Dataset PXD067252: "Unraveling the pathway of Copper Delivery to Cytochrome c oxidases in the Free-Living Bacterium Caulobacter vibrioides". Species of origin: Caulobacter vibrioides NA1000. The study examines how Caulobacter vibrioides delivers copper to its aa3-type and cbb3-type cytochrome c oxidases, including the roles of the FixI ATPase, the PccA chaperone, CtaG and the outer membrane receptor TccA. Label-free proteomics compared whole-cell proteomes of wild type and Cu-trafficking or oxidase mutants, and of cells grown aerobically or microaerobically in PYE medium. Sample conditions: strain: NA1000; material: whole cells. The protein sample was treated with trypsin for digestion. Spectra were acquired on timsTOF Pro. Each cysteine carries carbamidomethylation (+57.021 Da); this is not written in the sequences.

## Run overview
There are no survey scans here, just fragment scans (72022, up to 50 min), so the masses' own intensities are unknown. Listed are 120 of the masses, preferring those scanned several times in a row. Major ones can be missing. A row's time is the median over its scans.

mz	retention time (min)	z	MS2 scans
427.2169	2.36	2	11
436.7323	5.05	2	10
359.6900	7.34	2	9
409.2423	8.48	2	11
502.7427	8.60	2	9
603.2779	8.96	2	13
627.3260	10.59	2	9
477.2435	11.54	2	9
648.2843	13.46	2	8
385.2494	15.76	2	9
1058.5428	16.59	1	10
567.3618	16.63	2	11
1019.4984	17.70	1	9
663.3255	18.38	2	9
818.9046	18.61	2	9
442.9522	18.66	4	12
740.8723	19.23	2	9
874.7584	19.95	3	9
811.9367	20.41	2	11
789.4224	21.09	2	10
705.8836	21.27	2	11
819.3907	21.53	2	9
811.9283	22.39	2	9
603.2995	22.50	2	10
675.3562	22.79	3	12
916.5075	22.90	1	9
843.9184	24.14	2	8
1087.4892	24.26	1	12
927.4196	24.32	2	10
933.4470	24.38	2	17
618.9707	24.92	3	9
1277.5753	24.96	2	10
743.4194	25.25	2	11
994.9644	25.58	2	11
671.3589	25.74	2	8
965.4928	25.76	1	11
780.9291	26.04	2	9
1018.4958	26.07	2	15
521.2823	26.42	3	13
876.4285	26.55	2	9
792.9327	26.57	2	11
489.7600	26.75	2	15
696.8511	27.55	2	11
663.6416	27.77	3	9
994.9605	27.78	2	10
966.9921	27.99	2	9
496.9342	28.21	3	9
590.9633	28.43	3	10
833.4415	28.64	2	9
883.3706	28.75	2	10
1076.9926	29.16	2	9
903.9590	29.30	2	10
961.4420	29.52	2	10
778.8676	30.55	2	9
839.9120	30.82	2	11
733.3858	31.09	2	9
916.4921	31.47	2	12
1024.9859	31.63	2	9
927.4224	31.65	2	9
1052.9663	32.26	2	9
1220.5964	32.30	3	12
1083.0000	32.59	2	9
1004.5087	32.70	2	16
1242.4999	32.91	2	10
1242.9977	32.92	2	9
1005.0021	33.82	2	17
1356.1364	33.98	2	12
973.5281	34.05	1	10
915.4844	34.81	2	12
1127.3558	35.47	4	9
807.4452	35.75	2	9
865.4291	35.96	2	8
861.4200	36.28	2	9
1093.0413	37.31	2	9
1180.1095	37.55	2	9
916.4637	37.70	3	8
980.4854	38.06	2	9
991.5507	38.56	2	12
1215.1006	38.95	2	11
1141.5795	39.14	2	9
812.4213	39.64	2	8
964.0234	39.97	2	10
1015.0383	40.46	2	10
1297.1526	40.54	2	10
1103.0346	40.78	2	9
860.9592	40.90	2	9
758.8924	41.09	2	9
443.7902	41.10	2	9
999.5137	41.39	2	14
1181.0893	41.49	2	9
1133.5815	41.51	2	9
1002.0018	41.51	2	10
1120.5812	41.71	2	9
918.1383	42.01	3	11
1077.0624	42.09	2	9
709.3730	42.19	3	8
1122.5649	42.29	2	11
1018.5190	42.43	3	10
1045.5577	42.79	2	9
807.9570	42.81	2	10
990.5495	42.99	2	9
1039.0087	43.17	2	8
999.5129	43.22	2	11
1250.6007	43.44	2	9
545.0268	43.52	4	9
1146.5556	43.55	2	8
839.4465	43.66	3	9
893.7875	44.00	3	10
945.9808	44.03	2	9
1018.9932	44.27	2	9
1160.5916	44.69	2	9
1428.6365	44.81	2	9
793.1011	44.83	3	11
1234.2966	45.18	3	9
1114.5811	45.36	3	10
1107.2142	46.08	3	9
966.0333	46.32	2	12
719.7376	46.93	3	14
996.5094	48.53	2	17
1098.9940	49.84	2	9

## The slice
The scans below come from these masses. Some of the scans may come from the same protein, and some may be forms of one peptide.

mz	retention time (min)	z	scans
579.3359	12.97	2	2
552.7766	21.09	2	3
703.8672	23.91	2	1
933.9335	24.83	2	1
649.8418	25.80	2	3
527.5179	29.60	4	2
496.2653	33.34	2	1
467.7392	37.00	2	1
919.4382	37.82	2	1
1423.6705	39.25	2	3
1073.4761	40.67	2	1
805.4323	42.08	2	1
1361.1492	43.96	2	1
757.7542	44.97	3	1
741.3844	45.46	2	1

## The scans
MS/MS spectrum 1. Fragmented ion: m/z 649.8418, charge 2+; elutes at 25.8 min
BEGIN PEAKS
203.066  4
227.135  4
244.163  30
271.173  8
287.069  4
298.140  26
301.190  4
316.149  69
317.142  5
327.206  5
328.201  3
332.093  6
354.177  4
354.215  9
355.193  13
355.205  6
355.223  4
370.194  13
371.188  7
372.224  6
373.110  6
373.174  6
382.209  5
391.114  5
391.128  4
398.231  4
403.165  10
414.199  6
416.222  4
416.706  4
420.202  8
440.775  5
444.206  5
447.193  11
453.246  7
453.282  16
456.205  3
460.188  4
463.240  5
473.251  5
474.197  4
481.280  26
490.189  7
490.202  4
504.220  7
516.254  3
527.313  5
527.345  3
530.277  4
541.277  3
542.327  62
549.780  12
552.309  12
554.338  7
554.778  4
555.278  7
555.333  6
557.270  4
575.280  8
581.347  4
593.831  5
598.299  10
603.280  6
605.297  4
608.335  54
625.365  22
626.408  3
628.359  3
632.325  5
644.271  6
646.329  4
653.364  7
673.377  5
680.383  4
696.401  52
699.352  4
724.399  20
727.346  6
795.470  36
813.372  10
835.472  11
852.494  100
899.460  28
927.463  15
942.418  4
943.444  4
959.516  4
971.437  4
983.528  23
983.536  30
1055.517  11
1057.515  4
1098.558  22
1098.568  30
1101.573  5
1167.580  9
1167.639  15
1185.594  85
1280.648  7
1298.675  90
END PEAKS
Assignment: not identified

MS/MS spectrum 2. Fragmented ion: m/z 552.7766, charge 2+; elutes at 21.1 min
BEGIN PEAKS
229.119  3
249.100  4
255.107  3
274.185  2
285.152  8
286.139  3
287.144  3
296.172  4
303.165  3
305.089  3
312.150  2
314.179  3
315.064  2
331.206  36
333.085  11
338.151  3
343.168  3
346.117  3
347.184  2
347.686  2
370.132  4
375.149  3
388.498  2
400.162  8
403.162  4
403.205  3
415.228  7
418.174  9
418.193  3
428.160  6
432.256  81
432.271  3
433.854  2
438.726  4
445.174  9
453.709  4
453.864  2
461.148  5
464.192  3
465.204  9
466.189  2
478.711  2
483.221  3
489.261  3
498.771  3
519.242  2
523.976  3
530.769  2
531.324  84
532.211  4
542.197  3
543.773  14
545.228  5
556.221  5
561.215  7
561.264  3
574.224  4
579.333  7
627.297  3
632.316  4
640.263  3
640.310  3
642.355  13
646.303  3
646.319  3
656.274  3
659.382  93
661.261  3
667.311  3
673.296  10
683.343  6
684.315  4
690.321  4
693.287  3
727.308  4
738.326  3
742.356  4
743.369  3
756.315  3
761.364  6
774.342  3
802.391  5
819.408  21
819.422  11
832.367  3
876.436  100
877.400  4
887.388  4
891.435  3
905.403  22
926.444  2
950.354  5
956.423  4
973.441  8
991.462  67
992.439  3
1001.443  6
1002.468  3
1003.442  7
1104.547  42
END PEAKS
Assignment: no peptide assigned

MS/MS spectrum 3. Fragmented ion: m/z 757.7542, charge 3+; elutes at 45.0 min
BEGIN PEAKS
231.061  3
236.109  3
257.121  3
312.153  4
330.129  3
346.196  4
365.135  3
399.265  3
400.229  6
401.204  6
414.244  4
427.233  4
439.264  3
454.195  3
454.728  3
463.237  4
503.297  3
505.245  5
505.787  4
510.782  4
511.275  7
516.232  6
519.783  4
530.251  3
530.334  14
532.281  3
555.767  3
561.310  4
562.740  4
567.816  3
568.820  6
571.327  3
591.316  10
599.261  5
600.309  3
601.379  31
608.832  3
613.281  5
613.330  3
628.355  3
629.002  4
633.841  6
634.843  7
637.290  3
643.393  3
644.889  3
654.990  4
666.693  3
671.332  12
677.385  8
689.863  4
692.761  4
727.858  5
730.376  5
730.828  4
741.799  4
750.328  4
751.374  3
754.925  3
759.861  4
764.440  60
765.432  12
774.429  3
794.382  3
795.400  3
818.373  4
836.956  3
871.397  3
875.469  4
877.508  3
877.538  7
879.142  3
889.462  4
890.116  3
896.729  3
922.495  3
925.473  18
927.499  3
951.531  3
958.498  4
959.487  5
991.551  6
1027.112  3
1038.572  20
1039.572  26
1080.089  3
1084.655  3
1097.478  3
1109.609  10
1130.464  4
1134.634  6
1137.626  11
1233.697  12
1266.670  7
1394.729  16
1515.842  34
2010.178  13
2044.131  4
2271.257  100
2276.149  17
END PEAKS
Assignment: LNNNRIEALVEQLYAINKR (confidence 0.99)
Labelled peaks: y3-NH3 (400.229) | y7^2 (439.264) | b8-NH3^2 (454.728) | y8^2 (503.297) | b9-H2O^2 (510.782) | b9-NH3^2 (511.275) | b9^2 (519.783) | y4 (530.334) | y9^2 (567.816) | y5 (601.379) | y10-NH3^2 (608.832) | b11^2 (633.841) | y6 (764.440) | y13-NH3^2 (765.432) | y7 (877.538) | b8 (925.473) | b9 (1038.572) | b9 isotope (1039.572) | y9 (1134.634) | b10 (1137.626) | y10 (1233.697) | b11 (1266.670) | b12 (1394.729) | y17 (2044.131) | p (2271.257)

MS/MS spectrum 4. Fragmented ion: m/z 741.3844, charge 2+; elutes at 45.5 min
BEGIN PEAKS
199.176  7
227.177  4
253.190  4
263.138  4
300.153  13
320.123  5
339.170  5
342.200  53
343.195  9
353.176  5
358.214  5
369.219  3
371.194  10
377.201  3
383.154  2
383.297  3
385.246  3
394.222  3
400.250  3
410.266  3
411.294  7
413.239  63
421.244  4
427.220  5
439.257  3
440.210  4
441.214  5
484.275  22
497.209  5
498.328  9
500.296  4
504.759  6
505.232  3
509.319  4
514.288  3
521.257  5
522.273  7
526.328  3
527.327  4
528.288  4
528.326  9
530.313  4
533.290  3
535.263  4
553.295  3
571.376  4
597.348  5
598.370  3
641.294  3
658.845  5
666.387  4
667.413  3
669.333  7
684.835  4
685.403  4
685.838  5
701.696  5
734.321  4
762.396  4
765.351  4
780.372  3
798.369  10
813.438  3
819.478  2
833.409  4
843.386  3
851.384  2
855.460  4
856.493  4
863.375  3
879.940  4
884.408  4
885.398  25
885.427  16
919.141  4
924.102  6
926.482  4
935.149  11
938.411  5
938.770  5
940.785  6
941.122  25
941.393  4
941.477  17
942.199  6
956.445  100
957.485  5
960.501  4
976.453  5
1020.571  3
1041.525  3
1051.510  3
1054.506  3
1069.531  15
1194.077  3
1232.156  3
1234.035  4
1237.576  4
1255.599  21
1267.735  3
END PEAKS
Assignment: ILDAIASEFEAFR (confidence 0.99)
Labelled peaks: b2 (227.177) | int(LDA) (300.153) | b3 (342.200) | int(AIAS) (343.195) | int(DAIA) (371.194) | a4 (385.246) | b4 (413.239) | a5 (498.328) | y4-NH3 (505.232) | y4 (522.273) | b5 (526.328) | y9^2 (535.263) | b7-H2O (666.387) | y5 (669.333) | y12^2 (684.835) | y6-H2O (780.372) | y6 (798.369) | b8 (813.438) | y7 (885.398) | y8 (956.445) | b9 (960.501) | y9-H2O (1051.510) | y9 (1069.531) | y11-H2O (1237.576) | y11 (1255.599)

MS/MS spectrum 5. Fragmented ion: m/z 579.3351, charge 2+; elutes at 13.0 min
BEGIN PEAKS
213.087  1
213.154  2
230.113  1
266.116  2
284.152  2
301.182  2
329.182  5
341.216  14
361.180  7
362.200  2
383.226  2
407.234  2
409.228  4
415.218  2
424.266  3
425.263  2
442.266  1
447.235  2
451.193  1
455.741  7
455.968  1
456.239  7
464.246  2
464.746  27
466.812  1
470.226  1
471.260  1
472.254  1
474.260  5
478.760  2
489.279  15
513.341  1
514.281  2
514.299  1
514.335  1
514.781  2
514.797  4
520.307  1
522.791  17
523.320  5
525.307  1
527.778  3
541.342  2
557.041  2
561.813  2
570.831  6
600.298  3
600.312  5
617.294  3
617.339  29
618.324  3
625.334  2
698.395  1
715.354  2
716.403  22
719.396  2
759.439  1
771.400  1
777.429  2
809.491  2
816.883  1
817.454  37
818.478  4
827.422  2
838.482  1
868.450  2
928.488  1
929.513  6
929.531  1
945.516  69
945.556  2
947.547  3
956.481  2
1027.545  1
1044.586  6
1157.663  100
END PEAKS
Assignment: IVQTVQKGER (confidence 0.99)
Labelled peaks: int(QT) (230.113) | int(VQT) (329.182) | b3 (341.216) | y3 (361.180) | y7^2 (409.228) | b4 (442.266) | y8-H2O^2 (464.246) | y8-NH3^2 (464.746) | y4-H2O (471.260) | y4-NH3 (472.254) | y4 (489.279) | a5 (513.341) | y9-NH3^2 (514.281) | y9-NH3^2 isotope (514.781) | y9^2 (522.791) | b5-H2O (523.320) | b5 (541.342) | p-NH3^2 (570.831) | y5-NH3 (600.312) | y5 (617.339) | y6-H2O (698.395) | y6 (716.403) | y7 (817.454) | y8-NH3 (928.488) | y8 (945.516) | y9-NH3 (1027.545) | y9 (1044.586) | p (1157.663)

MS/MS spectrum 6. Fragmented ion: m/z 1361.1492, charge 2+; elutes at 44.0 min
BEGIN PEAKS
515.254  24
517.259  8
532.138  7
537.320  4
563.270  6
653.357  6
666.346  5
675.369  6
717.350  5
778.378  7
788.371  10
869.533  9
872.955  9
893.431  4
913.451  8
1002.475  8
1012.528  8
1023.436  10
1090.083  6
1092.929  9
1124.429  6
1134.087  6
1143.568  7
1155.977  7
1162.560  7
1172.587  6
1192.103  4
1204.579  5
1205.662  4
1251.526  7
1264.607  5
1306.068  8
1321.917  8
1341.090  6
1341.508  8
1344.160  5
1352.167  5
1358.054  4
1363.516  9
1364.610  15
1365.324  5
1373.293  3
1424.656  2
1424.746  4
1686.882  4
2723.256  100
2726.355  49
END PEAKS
Assignment: IFNGMTAASFSTASAYVADVTTPENR (confidence 0.60)
Labelled peaks: y4 (515.254) | b5 (563.270) | y6 (717.350) | b8-H2O (788.371) | b9 (893.431) | y8-H2O (913.451) | y9 (1002.475) | y11 (1264.607) | p-H2O^2 (1352.167)

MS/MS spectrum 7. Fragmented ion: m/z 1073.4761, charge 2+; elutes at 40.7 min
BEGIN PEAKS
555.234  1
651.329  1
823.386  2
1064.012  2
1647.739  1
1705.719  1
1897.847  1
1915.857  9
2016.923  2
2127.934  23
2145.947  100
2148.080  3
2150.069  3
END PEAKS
Assignment: ETPIGDEEDSHLGDFIEDK (confidence 0.90)
Labelled peaks: y5 (651.329) | y7 (823.386) | y15 (1705.719) | y17-H2O (1897.847) | y17 (1915.857) | y18 (2016.923) | p (2145.947)

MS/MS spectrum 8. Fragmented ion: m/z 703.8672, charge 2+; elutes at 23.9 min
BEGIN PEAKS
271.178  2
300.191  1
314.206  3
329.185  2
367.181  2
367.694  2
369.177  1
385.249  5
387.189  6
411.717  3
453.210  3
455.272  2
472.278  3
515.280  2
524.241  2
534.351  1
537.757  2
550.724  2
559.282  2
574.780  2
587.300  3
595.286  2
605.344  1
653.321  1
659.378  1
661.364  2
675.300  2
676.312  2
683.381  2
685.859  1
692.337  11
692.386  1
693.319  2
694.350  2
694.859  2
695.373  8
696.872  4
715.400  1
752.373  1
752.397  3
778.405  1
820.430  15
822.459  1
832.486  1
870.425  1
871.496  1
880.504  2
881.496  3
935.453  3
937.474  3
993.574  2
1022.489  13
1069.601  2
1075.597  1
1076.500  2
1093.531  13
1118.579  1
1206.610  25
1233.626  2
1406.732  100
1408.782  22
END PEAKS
Assignment: TVIASDKPAAYDR (confidence 0.99)
Labelled peaks: b3 (314.206) | b4 (385.249) | int(IASD) (387.189) | y3 (453.210) | b5 (472.278) | y4 (524.241) | b6 (587.300) | y5 (595.286) | y6-NH3 (675.300) | y6 (692.337) | p-H2O^2 (694.859) | b7 (715.400) | y7 (820.430) | y8 (935.453) | y9 (1022.489) | y10-NH3 (1076.500) | y10 (1093.531) | y11 (1206.610) | p (1406.732)

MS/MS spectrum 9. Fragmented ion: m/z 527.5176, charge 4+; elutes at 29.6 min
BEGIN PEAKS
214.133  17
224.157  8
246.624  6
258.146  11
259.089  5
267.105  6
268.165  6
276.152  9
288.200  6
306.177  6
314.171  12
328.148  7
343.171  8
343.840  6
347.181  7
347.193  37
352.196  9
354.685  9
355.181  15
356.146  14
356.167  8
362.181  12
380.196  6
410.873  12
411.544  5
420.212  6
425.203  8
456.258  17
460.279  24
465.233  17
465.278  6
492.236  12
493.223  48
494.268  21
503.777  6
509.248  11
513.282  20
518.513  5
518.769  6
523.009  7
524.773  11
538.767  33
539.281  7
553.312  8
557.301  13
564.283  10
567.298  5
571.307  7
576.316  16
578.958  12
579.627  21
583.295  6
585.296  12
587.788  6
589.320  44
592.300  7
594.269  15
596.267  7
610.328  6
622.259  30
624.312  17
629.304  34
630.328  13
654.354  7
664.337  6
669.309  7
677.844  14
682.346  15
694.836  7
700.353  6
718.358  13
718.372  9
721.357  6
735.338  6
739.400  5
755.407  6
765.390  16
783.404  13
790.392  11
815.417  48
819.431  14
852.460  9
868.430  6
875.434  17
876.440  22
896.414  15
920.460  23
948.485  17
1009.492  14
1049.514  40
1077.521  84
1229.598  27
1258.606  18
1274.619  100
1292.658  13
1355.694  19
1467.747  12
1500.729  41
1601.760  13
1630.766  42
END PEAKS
Assignment: QMLHEIGREPTPEELAEK (confidence 0.90)
Labelled peaks: b4-H2O^2 (246.624) | y2-H2O (258.146) | y2 (276.152) | int(ELA) (314.171) | int(EPT) (328.148) | int(GRE) (343.171) | y3 (347.193) | b3-H2O (355.181) | int(PEE) (356.146) | b3-NH3 (356.167) | int(LHE-H2O) (362.181) | int(LHE) (380.196) | int(EPTP) (425.203) | int(EIGR) (456.258) | y4 (460.279) | b4-H2O (492.236) | b4-NH3 (493.223) | p-H2O^4 (523.009) | b9-H2O^2 (538.767) | y5-H2O (571.307) | y15^3 (578.958) | b10-NH3^2 (587.788) | y5 (589.320) | b5-NH3 (622.259) | int(PEELAE) (669.309) | y6-H2O (700.353) | y6 (718.358) | b6-NH3 (735.338) | y14-H2O^2 (790.392) | y7 (815.417) | b8-NH3 (948.485) | b9-NH3 (1077.521) | b11-H2O (1274.619) | b11 (1292.658) | y12 (1355.694) | b13-H2O (1500.729) | b14-NH3 (1630.766)

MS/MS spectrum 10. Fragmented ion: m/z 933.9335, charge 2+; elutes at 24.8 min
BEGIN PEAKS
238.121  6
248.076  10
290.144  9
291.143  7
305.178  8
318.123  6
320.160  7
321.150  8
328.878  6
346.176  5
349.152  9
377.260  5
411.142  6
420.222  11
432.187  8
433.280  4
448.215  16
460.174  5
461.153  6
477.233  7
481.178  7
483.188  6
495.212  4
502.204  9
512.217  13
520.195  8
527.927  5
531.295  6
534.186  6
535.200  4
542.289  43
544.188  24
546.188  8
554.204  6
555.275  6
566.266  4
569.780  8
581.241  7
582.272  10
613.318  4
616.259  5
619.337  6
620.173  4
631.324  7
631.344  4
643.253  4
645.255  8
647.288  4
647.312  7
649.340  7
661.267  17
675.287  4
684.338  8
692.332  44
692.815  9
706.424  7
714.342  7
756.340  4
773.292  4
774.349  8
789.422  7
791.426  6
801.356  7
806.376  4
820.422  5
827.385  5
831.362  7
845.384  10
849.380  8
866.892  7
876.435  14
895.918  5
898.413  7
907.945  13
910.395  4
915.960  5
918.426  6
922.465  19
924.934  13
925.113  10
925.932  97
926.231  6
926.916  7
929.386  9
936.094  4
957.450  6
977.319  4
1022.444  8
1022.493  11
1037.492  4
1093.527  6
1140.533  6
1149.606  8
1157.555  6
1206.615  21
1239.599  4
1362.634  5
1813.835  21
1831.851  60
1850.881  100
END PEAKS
Compared with scan 8, this peptide measures about 460.13 Da heavier. Shared peaks include scan 8's y6, y7, y9, y10 and y11. Shifted by that mass: that scan's b3 to 774.349 (b7 here), b4 to 845.384 (b8 here).
Assignment: DEN[+0.9840]TTVIASDKPAAYDR (confidence 0.95)
Labelled peaks: y2 (290.144) | b4 (461.153) | b5-H2O (544.188) | b6-H2O (643.253) | b6 (661.267) | y6 (692.332) | b7-H2O (756.340) | b7 (774.349) | y7 (820.422) | b8-H2O (827.385) | b8 (845.384) | y16^2 (876.435) | y8-NH3 (918.426) | p-H2O^2 (924.934) | y9 (1022.493) | y10 (1093.527) | b11-H2O (1157.555) | y11 (1206.615)

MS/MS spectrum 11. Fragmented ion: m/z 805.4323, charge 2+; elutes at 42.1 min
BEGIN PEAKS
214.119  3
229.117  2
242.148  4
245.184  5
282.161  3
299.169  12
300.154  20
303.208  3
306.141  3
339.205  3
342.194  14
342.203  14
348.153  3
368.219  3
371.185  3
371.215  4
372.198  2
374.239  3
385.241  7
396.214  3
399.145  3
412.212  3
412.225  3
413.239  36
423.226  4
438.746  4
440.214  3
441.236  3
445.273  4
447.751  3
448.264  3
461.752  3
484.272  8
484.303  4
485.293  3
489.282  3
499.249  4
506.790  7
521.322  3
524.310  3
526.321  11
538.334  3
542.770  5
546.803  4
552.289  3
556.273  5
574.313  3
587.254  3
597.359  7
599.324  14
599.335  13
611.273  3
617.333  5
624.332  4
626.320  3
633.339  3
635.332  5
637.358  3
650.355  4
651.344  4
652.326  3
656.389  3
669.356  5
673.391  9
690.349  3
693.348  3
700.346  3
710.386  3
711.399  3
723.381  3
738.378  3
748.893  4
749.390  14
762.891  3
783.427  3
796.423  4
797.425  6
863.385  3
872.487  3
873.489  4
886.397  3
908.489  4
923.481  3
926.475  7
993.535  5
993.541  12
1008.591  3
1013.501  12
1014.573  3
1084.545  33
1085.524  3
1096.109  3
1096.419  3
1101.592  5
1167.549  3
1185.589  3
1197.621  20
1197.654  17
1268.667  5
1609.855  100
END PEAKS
Against scan 4, this peptide measures about 128.10 Da heavier. Recurring here: that scan's b3, b4 and b5. Shifted by that mass: scan 4's y4 to 650.355 (y5 here), y5 to 797.425 (y6 here), y6 to 926.475 (y7 here), y7 to 1013.501 (y8 here), y8 to 1084.545 (y9 here).
Assignment: ILDAIASEFEAFRK (confidence 0.99)
Labelled peaks: int(LDA) (300.154) | y2 (303.208) | b3 (342.203) | int(FEA) (348.153) | a4 (385.241) | b4 (413.239) | y4 (521.322) | b5 (526.321) | y9^2 (542.770) | b6 (597.359) | y10^2 (599.324) | y11-NH3^2 (626.320) | y5-NH3 (633.339) | y5 (650.355) | b13-H2O^2 (723.381) | y13^2 (748.893) | p-H2O^2 (796.423) | y6 (797.425) | y7 (926.475) | y8 (1013.501) | y9 (1084.545) | y10 (1197.621) | y11 (1268.667) | p (1609.855)

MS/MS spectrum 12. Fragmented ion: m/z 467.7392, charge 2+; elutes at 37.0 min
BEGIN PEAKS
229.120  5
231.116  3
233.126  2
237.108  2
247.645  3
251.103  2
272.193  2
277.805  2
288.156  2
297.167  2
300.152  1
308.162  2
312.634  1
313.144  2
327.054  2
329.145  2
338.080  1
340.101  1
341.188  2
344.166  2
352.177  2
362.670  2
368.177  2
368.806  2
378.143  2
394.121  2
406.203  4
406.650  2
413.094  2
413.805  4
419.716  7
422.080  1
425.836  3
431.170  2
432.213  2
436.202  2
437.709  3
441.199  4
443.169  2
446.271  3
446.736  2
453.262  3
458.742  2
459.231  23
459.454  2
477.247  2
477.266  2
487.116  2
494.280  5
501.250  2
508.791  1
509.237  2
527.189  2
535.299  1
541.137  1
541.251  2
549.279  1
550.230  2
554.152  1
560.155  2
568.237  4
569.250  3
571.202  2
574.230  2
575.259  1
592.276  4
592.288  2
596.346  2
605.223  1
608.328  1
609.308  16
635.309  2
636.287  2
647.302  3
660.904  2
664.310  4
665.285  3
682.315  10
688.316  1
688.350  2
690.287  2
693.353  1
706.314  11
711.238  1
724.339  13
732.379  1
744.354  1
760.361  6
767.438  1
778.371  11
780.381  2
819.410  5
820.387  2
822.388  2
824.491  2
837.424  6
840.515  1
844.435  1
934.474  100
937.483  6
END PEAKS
Assignment: PIDDYRR (confidence 0.98)
Labelled peaks: b3-H2O (308.162) | y5^2 (362.670) | int(DDY) (394.121) | b4 (441.199) | p-H2O^2 (458.742) | p-NH3^2 (459.231) | y3-NH3 (477.266) | y3 (494.280) | y4-NH3 (592.288) | y4 (609.308) | y5-H2O (706.314) | y5 (724.339) | b6 (760.361) | y6-H2O (819.410) | y6-NH3 (820.387) | y6 (837.424) | p (934.474)

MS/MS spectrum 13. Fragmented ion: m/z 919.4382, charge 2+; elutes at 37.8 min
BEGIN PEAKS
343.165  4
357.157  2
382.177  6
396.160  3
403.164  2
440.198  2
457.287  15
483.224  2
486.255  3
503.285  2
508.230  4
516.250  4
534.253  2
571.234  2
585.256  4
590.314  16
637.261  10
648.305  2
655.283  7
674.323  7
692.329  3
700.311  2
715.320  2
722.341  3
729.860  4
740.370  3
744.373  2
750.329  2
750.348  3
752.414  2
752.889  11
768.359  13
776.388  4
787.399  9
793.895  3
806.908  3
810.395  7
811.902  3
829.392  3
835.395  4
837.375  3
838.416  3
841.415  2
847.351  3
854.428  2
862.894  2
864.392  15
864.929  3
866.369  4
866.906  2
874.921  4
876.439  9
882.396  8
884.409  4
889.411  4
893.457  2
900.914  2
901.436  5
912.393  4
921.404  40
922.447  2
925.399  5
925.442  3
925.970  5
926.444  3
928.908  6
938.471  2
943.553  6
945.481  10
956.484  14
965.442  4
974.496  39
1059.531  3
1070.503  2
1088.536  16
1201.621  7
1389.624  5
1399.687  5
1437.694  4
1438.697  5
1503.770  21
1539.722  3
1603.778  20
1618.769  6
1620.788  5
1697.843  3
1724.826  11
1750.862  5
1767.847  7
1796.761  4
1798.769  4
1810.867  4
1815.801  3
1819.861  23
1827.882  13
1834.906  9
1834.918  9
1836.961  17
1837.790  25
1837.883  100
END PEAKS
Assignment: AYFGS[-18.0106]ELNPTWSEQVK (confidence 0.55); AYFGSE[-18.0106]LNPTWSEQVK (confidence 0.35)
Same sequence; the site is what is uncertain.
Labelled peaks (best match): b3 (382.177) | int(WSE) (403.164) | y4-NH3 (486.255) | y4 (503.285) | y5 (590.314) | b6 (637.261) | b7 (750.348) | y6 (776.388) | b8 (864.392) | y15-H2O^2 (874.921) | y8-H2O (956.484) | y8 (974.496) | y9 (1088.536) | y10 (1201.621) | y12 (1399.687) | y13-H2O (1438.697) | y14 (1603.778) | p (1837.883)

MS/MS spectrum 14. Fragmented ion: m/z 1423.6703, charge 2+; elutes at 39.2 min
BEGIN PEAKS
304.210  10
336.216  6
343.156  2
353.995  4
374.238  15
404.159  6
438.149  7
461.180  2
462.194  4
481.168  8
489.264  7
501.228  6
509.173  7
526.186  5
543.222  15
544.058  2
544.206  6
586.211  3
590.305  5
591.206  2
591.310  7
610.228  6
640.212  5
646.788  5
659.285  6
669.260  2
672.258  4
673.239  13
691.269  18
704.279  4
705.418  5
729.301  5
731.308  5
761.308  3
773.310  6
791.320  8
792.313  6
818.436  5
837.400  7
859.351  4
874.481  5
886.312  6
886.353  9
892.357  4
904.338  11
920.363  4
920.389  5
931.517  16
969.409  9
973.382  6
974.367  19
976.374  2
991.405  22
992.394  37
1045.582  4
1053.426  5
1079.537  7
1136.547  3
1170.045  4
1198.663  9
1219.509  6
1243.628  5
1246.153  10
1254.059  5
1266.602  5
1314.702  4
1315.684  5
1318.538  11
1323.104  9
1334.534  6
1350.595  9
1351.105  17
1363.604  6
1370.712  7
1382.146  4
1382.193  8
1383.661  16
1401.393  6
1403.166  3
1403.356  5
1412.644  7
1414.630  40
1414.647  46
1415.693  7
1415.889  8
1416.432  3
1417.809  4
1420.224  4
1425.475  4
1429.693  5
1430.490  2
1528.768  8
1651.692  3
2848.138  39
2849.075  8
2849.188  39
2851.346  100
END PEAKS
Assignment: SNNSSAETEAPETTGGDGPLLDLTDAGVK (confidence 0.90)
Labelled peaks: y4 (374.238) | y5 (489.264) | b6-H2O (543.222) | b6-NH3 (544.206) | y6 (590.305) | b7-H2O (672.258) | b7-NH3 (673.239) | b8-H2O (773.310) | b8 (791.320) | y8 (818.436) | a9 (892.357) | b9 (920.363) | y9 (931.517) | b10-H2O (973.382) | b10-NH3 (974.367) | b10 (991.405) | y24-H2O^2 (1170.045) | y12 (1198.663) | b13 (1318.538) | y27^2 (1323.104) | y14 (1370.712) | p-H2O^2 (1414.647) | y16 (1528.768)

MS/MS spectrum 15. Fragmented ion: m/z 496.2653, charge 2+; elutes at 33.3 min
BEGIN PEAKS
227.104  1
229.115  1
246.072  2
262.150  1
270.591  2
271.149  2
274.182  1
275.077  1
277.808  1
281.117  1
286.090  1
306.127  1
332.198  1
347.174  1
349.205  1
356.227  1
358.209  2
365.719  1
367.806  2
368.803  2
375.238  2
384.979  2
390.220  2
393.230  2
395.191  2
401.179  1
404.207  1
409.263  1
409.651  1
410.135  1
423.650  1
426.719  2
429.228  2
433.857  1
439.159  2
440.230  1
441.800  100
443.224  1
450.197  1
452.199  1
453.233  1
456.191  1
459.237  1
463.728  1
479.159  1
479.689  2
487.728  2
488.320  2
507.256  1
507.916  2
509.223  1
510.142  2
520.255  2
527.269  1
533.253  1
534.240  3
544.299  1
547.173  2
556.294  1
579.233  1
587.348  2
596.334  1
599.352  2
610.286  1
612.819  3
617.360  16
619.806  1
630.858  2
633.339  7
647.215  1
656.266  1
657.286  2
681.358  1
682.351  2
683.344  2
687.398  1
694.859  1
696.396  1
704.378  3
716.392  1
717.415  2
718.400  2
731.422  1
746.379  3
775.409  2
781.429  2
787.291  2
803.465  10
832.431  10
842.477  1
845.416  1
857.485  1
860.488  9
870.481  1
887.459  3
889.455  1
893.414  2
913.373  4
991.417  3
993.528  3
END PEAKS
Assignment: MGSVELLSR (confidence 0.99)
Labelled peaks: y2 (262.150) | y3-NH3 (358.209) | y3 (375.238) | y7-H2O^2 (393.230) | y4 (488.320) | y5-H2O (599.352) | y5 (617.360) | y7 (803.465) | y8-H2O (842.477) | y8 (860.488)

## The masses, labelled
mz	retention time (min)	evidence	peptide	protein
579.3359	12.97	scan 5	IVQTVQKGER	rpoD
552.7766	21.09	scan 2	unknown	-
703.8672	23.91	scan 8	TVIASDKPAAYDR	rpoD
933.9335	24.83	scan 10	DEN[+0.9840]TTVIASDKPAAYDR	rpoD
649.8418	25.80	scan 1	unknown	-
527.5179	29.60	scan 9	QMLHEIGREPTPEELAEK	rpoD
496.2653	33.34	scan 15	MGSVELLSR	rpoD
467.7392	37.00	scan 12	PIDDYRR	rpoD
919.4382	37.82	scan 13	AYFGS[-18.0106]ELNPTWSEQVK (site uncertain)	rpoD
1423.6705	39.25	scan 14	SNNSSAETEAPETTGGDGPLLDLTDAGVK	rpoD
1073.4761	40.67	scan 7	ETPIGDEEDSHLGDFIEDK	rpoD
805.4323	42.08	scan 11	ILDAIASEFEAFRK	rpoD
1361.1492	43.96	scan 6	IFNGMTAASFSTASAYVADVTTPENR (uncertain)	Major facilitator superfamily transporter (A0A0H3C939), if the peptide is right
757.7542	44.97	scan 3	LNNNRIEALVEQLYAINKR	rpoD
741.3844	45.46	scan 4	ILDAIASEFEAFR	rpoD

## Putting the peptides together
- Scans 3, 4, 5, 7, 8, 9, 10, 11, 12, 13, 14 and 15: 12 peptides of RNA polymerase sigma factor RpoD (rpoD, P52324). These scans cover residues 2-30, 94-110, 122-130, 249-262, 301-319, 344-359, 393-409, 508-525 and 547-565 of its 652 residues.